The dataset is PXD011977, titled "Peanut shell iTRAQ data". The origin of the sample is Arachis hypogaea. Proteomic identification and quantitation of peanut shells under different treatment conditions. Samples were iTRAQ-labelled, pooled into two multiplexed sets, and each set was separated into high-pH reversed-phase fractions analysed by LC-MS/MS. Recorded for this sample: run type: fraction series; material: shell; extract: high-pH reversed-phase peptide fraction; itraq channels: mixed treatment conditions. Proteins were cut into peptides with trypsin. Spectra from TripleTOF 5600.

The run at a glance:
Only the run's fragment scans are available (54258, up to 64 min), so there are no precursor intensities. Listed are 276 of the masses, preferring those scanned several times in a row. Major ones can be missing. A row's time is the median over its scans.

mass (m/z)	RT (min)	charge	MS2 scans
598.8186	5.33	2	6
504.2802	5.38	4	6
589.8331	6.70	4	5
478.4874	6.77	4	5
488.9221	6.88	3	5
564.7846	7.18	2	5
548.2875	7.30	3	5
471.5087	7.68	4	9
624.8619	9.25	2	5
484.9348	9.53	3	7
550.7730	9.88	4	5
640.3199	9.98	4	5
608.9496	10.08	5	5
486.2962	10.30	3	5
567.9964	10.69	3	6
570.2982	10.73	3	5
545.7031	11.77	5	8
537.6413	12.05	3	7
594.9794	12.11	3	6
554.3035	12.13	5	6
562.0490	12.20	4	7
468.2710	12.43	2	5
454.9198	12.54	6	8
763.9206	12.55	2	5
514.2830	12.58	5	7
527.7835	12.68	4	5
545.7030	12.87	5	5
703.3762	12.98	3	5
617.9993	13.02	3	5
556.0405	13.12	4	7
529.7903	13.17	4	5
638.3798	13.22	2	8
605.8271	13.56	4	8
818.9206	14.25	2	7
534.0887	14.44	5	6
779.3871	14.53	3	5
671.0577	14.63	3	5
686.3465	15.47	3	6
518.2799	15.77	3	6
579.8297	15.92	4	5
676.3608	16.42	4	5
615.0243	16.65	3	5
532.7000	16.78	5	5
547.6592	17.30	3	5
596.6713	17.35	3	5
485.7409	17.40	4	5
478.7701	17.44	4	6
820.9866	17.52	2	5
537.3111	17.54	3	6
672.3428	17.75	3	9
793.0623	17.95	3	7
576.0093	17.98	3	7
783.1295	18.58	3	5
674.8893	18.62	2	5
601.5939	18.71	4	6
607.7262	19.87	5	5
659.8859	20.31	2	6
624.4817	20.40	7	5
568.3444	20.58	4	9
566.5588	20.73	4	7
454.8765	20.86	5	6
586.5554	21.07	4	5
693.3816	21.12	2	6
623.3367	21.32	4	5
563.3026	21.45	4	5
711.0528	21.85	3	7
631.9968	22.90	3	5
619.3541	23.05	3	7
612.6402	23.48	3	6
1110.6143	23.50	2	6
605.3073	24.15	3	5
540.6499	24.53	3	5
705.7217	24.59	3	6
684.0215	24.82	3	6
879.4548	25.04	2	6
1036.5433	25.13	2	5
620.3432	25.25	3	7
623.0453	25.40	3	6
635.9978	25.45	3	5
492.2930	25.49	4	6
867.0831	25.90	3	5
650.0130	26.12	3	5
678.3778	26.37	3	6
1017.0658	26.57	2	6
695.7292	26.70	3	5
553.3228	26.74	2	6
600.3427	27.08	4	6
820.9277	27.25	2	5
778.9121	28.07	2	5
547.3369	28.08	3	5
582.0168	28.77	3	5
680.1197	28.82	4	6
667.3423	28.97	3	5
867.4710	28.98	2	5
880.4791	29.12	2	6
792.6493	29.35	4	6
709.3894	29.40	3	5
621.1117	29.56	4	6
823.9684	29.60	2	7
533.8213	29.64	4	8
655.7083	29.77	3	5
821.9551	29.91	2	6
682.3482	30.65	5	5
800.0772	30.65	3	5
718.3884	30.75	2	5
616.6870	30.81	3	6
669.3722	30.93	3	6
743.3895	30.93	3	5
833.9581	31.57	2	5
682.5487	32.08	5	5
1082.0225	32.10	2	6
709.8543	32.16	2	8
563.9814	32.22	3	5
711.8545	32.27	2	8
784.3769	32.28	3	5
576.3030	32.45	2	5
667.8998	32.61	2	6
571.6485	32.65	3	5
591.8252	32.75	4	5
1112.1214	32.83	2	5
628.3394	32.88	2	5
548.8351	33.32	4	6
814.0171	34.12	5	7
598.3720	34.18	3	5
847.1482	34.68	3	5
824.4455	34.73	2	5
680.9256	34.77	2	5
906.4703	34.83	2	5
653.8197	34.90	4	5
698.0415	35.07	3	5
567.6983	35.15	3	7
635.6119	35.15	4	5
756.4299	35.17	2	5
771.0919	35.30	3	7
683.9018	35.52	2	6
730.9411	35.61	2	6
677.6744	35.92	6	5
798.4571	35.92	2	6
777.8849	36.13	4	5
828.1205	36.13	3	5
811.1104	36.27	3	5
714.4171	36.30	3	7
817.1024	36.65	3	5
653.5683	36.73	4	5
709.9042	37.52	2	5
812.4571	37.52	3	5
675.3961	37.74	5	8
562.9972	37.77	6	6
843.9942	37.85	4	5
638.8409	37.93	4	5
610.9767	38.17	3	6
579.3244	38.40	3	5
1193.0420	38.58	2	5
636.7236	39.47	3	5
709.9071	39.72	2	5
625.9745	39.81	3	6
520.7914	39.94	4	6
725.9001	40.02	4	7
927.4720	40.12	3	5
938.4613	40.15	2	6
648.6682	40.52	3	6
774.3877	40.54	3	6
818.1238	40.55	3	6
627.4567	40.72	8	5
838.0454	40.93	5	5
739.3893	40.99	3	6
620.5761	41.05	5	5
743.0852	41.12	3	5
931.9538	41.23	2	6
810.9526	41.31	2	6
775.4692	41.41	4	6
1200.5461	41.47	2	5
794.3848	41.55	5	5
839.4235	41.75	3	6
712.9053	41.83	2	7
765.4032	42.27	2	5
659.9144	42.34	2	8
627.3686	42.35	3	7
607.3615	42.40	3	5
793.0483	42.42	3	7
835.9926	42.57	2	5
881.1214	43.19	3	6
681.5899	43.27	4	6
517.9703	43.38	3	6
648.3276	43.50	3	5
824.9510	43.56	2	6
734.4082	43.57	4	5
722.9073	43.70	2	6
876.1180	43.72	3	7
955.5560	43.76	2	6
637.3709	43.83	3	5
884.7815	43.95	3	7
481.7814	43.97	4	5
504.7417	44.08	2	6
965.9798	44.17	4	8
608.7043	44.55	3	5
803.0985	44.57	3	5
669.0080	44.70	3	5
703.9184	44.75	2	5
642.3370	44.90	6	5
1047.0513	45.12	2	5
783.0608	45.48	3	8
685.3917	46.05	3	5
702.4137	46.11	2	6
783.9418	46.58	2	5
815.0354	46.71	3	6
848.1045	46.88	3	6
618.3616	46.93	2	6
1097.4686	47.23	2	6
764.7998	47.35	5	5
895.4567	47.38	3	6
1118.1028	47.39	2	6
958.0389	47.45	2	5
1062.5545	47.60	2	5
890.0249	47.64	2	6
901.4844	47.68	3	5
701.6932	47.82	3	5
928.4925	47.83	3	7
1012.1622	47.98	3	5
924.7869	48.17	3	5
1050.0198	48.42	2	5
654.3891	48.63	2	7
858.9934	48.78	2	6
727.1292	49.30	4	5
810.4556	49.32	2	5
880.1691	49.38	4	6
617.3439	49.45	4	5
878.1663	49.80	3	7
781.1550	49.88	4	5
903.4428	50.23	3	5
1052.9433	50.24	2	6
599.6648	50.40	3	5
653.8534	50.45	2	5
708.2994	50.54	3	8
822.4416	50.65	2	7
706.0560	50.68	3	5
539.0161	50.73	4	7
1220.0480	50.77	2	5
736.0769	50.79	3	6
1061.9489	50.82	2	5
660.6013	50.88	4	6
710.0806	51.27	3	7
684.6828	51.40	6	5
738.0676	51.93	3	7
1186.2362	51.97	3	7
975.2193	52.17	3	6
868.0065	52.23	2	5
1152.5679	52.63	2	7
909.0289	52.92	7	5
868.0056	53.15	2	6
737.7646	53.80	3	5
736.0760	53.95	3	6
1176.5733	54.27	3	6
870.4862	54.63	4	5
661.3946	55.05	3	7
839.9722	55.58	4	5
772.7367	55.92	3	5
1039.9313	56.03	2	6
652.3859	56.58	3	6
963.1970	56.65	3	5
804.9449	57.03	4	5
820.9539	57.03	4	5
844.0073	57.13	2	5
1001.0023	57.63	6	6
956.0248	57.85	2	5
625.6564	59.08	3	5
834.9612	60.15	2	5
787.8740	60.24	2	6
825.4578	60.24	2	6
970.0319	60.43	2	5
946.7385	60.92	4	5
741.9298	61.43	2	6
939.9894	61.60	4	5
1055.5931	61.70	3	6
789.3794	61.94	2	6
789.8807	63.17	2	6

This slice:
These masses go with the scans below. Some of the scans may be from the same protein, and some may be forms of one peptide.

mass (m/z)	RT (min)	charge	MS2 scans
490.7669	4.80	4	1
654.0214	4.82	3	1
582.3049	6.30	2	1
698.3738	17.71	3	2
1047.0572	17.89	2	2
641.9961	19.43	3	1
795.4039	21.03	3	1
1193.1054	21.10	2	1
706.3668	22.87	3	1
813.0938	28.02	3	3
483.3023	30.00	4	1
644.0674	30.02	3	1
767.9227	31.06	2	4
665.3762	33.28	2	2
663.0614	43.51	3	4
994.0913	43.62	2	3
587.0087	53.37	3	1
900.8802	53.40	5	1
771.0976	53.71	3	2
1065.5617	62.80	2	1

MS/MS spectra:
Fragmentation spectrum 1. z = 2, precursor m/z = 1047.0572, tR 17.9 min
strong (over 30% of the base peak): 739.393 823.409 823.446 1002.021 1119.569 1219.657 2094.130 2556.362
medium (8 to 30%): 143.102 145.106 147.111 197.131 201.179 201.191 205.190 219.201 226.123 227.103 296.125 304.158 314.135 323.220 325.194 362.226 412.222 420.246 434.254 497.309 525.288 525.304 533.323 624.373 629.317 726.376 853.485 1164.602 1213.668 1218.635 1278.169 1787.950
Peptide matches:
1. (+304.21)-GYVDVSTVDVDTSK(+304.21), probability 0.90
Peaks accounted for: 497.309: a2 | 525.288: y7-H2O++ | 525.304: b2 | 624.373: b3 | 726.376: y11-H2O++ | 739.393: b4 | 853.485: y5

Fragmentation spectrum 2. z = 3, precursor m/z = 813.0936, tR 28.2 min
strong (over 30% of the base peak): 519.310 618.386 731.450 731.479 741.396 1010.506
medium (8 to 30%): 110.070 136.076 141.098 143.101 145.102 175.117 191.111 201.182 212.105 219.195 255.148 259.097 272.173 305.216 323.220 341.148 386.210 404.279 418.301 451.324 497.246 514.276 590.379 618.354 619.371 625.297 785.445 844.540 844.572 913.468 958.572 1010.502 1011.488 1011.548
Peptide matches:
1. (+304.21)-VDVLINPNEEPGDNLQNPR, probability 0.99
Peaks accounted for: 175.117: y1 | 255.148: y2-NH3 | 272.173: y2 | 386.210: y3 | 404.279: b1 | 497.246: y4-NH3 | 514.276: y4 | 519.310: b2 | 590.379: a3 | 618.386: b3 | 731.450: b4 | 741.396: y6 | 844.540: b5 | 958.572: b6 | 1010.502: y9

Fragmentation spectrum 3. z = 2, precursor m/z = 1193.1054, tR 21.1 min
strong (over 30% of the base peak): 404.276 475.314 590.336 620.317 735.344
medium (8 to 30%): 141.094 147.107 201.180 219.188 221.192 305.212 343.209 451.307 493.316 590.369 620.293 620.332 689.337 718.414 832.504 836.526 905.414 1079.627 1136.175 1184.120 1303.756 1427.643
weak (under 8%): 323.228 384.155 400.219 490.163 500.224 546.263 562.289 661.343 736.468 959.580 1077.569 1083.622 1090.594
Peptide matches:
1. (+304.21)-VAN(+0.98)QLQGEYQLTN(+0.98)GYGPAR, probability 0.60
2. something unlisted, probability 0.40
Peaks accounted for: 305.212: whole tag | 343.209: y3 | 404.276: b1 | 475.314: b2 | 546.263: y5-NH3 | 590.336: b3 | 620.317: y6 | 718.414: b4 | 735.344: y7 | 1184.120: p-H2O++

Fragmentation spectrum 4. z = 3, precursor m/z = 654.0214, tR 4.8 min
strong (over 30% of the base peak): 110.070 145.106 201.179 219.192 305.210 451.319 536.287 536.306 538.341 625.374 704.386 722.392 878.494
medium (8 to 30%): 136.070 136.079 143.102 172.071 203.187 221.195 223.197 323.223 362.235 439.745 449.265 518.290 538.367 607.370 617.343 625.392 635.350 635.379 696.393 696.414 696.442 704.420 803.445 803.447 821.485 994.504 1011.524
Peptide matches:
1. (+304.21)-GSSVSVGAGSGNASSK(+304.21), probability 0.99
Peaks accounted for: 172.071: GN internal | 305.210: whole tag | 362.235: b1 | 449.265: b2 | 451.319: y1 | 518.290: b3-H2O | 536.306: b3 | 538.341: y2 | 607.370: y3-H2O | 625.374: y3 | 635.379: b4 | 696.414: y4 | 704.386: b5-H2O | 722.392: b5 | 803.447: b6-H2O | 878.494: b7 | 994.504: y8-NH3 | 1011.524: y8

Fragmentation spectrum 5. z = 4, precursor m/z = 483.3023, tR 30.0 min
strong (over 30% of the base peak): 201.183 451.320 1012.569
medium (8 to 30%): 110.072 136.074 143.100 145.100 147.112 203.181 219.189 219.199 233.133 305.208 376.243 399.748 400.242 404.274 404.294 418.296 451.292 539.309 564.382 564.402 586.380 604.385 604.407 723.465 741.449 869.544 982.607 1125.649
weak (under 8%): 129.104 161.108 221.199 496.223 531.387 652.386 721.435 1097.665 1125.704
Peptide matches:
1. (+304.21)-VISHGVDLLQLK(+304.21), probability 0.99
Peaks accounted for: 110.072: imm H | 399.748: b5++ | 404.274: b1 | 451.320: y1 | 564.402: y2 | 586.380: b3-H2O | 604.407: b3 | 741.449: b4 | 1012.569: b7 | 1097.665: a8 | 1125.649: b8

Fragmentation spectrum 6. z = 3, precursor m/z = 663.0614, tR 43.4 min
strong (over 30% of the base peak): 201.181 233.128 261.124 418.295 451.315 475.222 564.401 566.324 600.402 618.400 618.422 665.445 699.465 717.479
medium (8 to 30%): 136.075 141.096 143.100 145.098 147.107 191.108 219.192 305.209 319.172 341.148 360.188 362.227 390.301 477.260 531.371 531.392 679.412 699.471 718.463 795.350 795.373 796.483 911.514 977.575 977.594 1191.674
Peptide matches:
1. (+304.21)-LISVPYVDMTLK(+304.21), probability 0.99
Peaks accounted for: 136.075: imm Y | 233.128: PY-CO internal | 261.124: PY internal | 305.209: whole tag | 360.188: VPY internal | 390.301: a1 | 418.295: b1 | 451.315: y1 | 531.371: b2 | 564.401: y2 | 600.402: b3-H2O | 618.422: b3 | 665.445: y3 | 699.471: b4-H2O | 717.479: b4 | 796.483: y4 | 911.514: y5 | 977.594: b6 | 1191.674: b8

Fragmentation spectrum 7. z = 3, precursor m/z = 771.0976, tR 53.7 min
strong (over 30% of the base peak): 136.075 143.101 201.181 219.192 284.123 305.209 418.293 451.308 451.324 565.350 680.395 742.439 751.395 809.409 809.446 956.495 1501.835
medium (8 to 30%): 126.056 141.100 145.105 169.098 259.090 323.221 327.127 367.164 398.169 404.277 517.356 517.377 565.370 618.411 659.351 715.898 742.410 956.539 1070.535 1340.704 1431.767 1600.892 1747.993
Peptide matches:
1. (+304.21)-IFDEFNSLSVIYQK(+304.21), probability 0.99
Peaks accounted for: 136.075: imm Y | 418.293: b1 | 451.324: y1 | 565.370: b2 | 680.395: b3 | 742.439: y3 | 809.446: b4 | 956.495: b5 | 1070.535: b6

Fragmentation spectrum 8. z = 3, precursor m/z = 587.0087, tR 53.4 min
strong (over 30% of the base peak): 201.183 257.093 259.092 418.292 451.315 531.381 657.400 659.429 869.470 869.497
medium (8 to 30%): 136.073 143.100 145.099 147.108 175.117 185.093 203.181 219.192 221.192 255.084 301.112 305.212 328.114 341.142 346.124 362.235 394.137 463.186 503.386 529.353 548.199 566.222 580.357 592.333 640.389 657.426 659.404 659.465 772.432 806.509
Peptide matches:
1. (+304.21)-LLQFLEMEK(+304.21), probability 0.90
Peaks accounted for: 305.212: whole tag | 418.292: b1 | 451.315: y1 | 503.386: a2 | 531.381: b2 | 580.357: y2 | 659.429: b3 | 806.509: b4

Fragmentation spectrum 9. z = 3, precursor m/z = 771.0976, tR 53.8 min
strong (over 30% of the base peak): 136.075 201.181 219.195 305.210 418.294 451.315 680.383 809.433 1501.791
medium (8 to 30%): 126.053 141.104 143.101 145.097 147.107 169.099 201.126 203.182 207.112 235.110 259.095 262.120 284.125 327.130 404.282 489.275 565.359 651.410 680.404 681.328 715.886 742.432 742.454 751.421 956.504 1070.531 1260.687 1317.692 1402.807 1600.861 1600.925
The same precursor as scan 7 and at about the same time. Recurring here: scan 7's b1, b2, b3, b4, b5, b6, y1 and y3.
Peptide matches:
1. (+304.21)-IFDEFNSLSVIYQK(+304.21), probability 0.99
Peaks accounted for: 136.075: imm Y | 305.210: whole tag | 418.294: b1 | 451.315: y1 | 565.359: b2 | 680.383: b3 | 742.432: y3 | 809.433: b4 | 956.504: b5 | 1070.531: b6

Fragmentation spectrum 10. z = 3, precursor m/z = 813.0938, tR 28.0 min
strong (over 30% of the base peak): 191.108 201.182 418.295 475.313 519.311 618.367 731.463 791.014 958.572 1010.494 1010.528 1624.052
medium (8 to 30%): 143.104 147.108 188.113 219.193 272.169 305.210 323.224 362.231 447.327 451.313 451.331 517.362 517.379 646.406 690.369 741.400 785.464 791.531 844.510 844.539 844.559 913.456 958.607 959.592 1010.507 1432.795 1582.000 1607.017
Same precursor as scan 2 and at about the same time. The peaks in common include scan 2's b2, b4, b5, b6, y2, y6 and y9.
Peptide matches:
1. (+304.21)-VDVLINPNEEPGDNLQNPR, probability 0.99
Peaks accounted for: 272.169: y2 | 305.210: whole tag | 519.311: b2 | 618.367: b3 | 731.463: b4 | 741.400: y6 | 844.539: b5 | 913.456: y8 | 958.572: b6 | 1010.507: y9

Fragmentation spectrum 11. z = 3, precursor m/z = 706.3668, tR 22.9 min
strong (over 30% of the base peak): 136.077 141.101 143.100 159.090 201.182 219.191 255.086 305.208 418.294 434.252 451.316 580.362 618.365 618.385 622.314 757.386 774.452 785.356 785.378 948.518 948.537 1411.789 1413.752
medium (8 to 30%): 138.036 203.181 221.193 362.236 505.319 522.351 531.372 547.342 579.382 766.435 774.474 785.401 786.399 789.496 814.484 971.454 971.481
Peptide matches:
1. (+304.21)-GMEYWPTPAEEAK(+304.21), probability 0.99
Peaks accounted for: 136.077: imm Y | 159.090: imm W | 362.236: b1 | 451.316: y1 | 522.351: y2 | 622.314: b3 | 757.386: a4 | 785.378: b4 | 971.454: b5

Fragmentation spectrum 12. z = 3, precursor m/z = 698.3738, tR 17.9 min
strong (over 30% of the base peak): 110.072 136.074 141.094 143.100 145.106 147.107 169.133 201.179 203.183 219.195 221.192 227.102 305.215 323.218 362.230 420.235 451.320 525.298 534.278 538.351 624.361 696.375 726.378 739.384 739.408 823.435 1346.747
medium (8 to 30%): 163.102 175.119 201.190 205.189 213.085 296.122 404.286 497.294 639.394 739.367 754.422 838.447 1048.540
The same neutral mass as scan 1, at another charge and at about the same time. The peaks in common include scan 1's b2, b3 and b4.
Peptide matches:
1. (+304.21)-GYVDVSTVDVDTSK(+304.21), probability 0.99
Peaks accounted for: 136.074: imm Y | 362.230: b1 | 451.320: y1 | 497.294: a2 | 525.298: b2 | 538.351: y2 | 624.361: b3 | 639.394: y3 | 726.378: y11-H2O++ | 739.384: b4 | 754.422: y4 | 838.447: b5

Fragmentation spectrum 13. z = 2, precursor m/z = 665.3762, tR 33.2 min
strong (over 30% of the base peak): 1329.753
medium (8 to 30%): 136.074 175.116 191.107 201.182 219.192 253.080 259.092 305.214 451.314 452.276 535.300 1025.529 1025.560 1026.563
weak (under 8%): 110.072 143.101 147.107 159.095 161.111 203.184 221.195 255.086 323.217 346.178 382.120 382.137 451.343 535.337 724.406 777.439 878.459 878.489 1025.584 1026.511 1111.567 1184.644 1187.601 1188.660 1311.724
Peptide matches:
1. (+304.21)-FTLENFVR, probability 0.65
2. something unlisted, probability 0.35
Peaks accounted for: 175.116: y1 | 452.276: b1 | 535.300: y4 | 777.439: y6 | 878.459: y7

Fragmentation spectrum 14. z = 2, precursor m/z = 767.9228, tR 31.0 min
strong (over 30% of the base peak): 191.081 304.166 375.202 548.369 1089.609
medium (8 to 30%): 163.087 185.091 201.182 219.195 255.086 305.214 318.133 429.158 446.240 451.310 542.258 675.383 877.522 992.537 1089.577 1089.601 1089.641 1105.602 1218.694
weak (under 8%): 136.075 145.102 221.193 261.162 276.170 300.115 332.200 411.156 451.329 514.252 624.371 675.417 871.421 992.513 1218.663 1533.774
Peptide matches: no confident match

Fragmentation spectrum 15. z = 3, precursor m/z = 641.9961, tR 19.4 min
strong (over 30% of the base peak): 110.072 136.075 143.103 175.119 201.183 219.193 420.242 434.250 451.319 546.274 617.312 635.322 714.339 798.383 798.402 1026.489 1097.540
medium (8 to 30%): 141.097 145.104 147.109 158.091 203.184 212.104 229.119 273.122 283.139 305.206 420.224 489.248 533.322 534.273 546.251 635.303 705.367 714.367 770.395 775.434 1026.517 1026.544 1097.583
Peptide matches:
1. (+304.21)-DGGTYIDAIAPGGAADR, probability 0.99
Peaks accounted for: 136.075: imm Y | 158.091: y1-NH3 | 175.119: y1 | 212.104: PGG internal | 273.122: y2-NH3 | 283.139: APGG internal | 420.242: b1 | 489.248: y5 | 534.273: b3 | 617.312: b4-H2O | 635.322: b4 | 714.339: y8 | 770.395: a5 | 798.402: b5 | 1026.517: b7 | 1097.540: b8

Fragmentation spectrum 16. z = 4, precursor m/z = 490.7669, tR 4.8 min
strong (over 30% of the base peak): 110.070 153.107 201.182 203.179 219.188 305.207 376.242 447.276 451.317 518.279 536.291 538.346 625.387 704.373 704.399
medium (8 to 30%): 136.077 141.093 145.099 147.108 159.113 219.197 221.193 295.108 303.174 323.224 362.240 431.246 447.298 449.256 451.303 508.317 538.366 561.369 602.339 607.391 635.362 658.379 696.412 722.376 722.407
The same neutral mass as scan 4, in a different charge state and at about the same time. Shared peaks include scan 4's b1, b5, y1, y2, y3 and y4.
Peptide matches:
1. (+304.21)-GSSVSVGAGSGNASSK(+304.21), probability 0.99
Peaks accounted for: 362.240: b1 | 451.317: y1 | 518.279: b3-H2O | 536.291: b3 | 538.346: y2 | 625.387: y3 | 635.362: b4 | 696.412: y4 | 704.373: y13-NH3++ | 704.399: b5-H2O | 722.407: b5

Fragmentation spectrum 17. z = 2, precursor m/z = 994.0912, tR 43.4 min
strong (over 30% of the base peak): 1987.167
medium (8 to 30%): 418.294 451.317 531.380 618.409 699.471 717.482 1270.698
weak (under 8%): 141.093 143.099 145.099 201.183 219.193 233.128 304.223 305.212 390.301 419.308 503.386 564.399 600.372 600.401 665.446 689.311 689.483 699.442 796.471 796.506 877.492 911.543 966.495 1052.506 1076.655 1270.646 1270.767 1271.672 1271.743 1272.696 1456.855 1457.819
Same neutral mass as scan 6, at another charge and at about the same time. Shared peaks include scan 6's b1, b2, b3, b4, y1, y2 and y3.
Peptide matches:
1. (+304.21)-LISVPYVDMTLK(+304.21), probability 0.99
Peaks accounted for: 305.212: whole tag | 390.301: a1 | 418.294: b1 | 451.317: y1 | 503.386: a2 | 531.380: b2 | 564.399: y2 | 600.401: b3-H2O | 618.409: b3 | 665.446: y3 | 689.483: a4 | 699.471: b4-H2O | 717.482: b4 | 1076.655: b7 | 1270.698: y8 | 1987.167: p

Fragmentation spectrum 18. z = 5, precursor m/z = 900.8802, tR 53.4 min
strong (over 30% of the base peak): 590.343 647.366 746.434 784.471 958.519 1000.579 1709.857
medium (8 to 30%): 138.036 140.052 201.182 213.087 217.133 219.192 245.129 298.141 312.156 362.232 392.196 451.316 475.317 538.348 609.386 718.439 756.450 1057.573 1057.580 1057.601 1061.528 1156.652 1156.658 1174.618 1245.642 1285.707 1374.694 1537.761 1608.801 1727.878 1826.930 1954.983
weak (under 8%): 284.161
Peptide matches: none found

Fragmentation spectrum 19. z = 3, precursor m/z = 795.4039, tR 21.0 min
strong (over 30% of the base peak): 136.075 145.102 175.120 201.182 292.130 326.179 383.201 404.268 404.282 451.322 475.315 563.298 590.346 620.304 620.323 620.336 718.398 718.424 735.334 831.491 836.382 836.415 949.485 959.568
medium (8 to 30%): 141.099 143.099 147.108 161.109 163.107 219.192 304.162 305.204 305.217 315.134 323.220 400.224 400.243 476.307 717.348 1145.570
Peptide matches:
1. (+304.21)-VAN(+0.98)QLQGEYQLTNGYGPAR, probability 0.95
Peaks accounted for: 136.075: imm Y | 175.120: y1 | 292.130: YQ internal | 326.179: y3-NH3 | 383.201: y4-NH3 | 400.224: y4 | 404.282: b1 | 475.315: b2 | 563.298: y5 | 590.346: b3 | 620.304: y11++ | 620.323: y6 | 718.398: b4 | 831.491: b5

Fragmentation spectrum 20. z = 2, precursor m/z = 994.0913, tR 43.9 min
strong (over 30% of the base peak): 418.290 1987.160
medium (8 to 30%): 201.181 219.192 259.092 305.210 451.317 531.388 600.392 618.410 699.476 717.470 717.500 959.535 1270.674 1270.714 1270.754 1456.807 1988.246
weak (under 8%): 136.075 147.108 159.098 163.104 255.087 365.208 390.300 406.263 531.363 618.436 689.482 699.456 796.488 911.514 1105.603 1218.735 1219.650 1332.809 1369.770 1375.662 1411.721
Same precursor as scan 17. Recurring here: that scan's b1, b2, b3, b4, y1 and y8.
Peptide matches:
1. (+304.21)-LISVPYVDMTLK(+304.21), probability 0.99
Peaks accounted for: 136.075: imm Y | 305.210: whole tag | 390.300: a1 | 418.290: b1 | 451.317: y1 | 531.388: b2 | 600.392: b3-H2O | 618.410: b3 | 689.482: a4 | 699.476: b4-H2O | 717.470: b4 | 796.488: y4 | 911.514: y5 | 1270.714: y8 | 1369.770: y9 | 1456.807: y10 | 1987.160: p

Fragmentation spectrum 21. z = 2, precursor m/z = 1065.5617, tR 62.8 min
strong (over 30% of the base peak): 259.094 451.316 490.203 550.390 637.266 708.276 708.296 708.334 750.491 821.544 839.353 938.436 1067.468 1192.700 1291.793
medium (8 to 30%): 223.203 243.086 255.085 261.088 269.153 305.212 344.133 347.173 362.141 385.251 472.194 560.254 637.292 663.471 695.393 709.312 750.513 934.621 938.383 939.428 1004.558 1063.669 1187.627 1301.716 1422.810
Peptide matches:
1. (+42.01)-SMTQFAMVEELASLVK(+304.21), probability 0.99
Peaks accounted for: 259.094: EE internal | 261.088: b2 | 305.212: whole tag | 344.133: b3-H2O | 347.173: QFA internal | 362.141: b3 | 451.316: y1 | 472.194: b4-H2O | 490.203: b4 | 550.390: y2 | 637.266: b5 | 663.471: y3 | 708.296: b6 | 750.513: y4 | 821.544: y5 | 839.353: b7 | 934.621: y6 | 1063.669: y7 | 1067.468: b9 | 1192.700: y8 | 1291.793: y9 | 1422.810: y10

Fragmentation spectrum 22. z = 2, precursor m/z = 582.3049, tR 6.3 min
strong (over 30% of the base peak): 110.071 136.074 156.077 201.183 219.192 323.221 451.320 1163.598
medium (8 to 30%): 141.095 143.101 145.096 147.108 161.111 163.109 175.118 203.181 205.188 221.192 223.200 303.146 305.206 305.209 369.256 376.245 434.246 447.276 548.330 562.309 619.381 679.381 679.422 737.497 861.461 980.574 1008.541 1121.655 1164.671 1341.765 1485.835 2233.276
Peptide matches:
1. (+304.21)-AATAAGGGFH, probability 0.99
Peaks accounted for: 110.071: imm H | 156.077: y1 | 303.146: y2 | 376.245: b1 | 548.330: b3 | 619.381: b4 | 861.461: b8 | 1008.541: b9

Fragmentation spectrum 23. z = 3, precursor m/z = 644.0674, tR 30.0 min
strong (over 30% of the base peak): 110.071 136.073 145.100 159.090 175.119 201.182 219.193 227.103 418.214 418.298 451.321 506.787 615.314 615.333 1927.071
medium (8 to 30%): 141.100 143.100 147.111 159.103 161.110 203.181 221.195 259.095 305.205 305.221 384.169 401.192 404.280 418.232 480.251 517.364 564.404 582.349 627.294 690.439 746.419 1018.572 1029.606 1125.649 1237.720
Same neutral mass as scan 5, in a different charge state and at about the same time. The peaks in common include scan 5's b1, b8, y1 and y2.
Peptide matches:
1. (+304.21)-VISHGVDLLQLK(+304.21), probability 0.99
Peaks accounted for: 110.071: imm H | 404.280: b1 | 451.321: y1 | 506.787: b7++ | 517.364: b2 | 564.404: y2 | 1125.649: b8

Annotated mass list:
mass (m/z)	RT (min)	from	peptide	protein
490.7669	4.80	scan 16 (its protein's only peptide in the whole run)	(+304.21)-GSSVSVGAGSGNASSK(+304.21)	YTH domain-containing family protein (A0A444Y0Y0) (rests on one peptide)
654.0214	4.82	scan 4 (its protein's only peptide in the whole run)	(+304.21)-GSSVSVGAGSGNASSK(+304.21)	YTH domain-containing family protein (A0A444Y0Y0) (rests on one peptide)
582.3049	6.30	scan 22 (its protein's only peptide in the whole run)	(+304.21)-AATAAGGGFH	Sucrose transport protein (A0A444XTA2) (rests on one peptide)
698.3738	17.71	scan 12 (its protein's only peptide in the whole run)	(+304.21)-GYVDVSTVDVDTSK(+304.21)	Glyoxylate/succinic semialdehyde reductase (A0A445BUV7) (rests on one peptide)
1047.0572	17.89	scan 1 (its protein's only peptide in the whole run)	(+304.21)-GYVDVSTVDVDTSK(+304.21)	Glyoxylate/succinic semialdehyde reductase (A0A445BUV7) (rests on one peptide)
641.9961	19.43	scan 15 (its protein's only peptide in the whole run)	(+304.21)-DGGTYIDAIAPGGAADR	PDZ domain-containing protein (A0A444ZX67) (rests on one peptide)
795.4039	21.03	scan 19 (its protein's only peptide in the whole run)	(+304.21)-VAN(+0.98)QLQGEYQLTNGYGPAR	Uncharacterized protein (A0A445CY69) (rests on one peptide)
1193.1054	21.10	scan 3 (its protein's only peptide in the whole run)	(+304.21)-VAN(+0.98)QLQGEYQLTN(+0.98)GYGPAR (uncertain)	Uncharacterized protein (A0A445CY69), if the peptide is right (rests on one peptide)
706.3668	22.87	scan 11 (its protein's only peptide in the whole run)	(+304.21)-GMEYWPTPAEEAK(+304.21)	Enoyl reductase (ER) domain-containing protein (A0A444X3N3) (rests on one peptide)
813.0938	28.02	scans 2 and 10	(+304.21)-VDVLINPNEEPGDNLQNPR	Protein CROWDED NUCLEI (A0A445ARD3)
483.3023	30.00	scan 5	(+304.21)-VISHGVDLLQLK(+304.21)	Auxin transport protein BIG (A0A445DB32)
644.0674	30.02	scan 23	(+304.21)-VISHGVDLLQLK(+304.21)	Auxin transport protein BIG (A0A445DB32)
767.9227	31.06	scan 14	not assigned	-
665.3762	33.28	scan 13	(+304.21)-FTLENFVR (uncertain)	Auxin transport protein BIG (A0A445DB32), if the peptide is right
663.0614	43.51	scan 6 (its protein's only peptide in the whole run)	(+304.21)-LISVPYVDMTLK(+304.21)	3-phosphoshikimate 1-carboxyvinyltransferase (A0A445E9D3) (rests on one peptide)
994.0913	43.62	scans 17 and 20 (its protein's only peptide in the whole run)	(+304.21)-LISVPYVDMTLK(+304.21)	3-phosphoshikimate 1-carboxyvinyltransferase (A0A445E9D3) (rests on one peptide)
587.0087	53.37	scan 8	(+304.21)-LLQFLEMEK(+304.21)	Beta-adaptin-like protein (A0A445B4A4)
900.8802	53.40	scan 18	not assigned	-
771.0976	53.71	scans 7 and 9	(+304.21)-IFDEFNSLSVIYQK(+304.21)	Beta-adaptin-like protein (A0A445B4A4)
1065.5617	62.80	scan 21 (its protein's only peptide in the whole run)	(+42.01)-SMTQFAMVEELASLVK(+304.21)	R3H domain-containing protein (A0A444XNN6) (rests on one peptide)

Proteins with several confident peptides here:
- Scans 7, 8 and 9: 2 peptides of Beta-adaptin-like protein (Ahy_A10g048123, A0A445B4A4). These scans cover residues 444-452 and 613-626 of its 874 residues.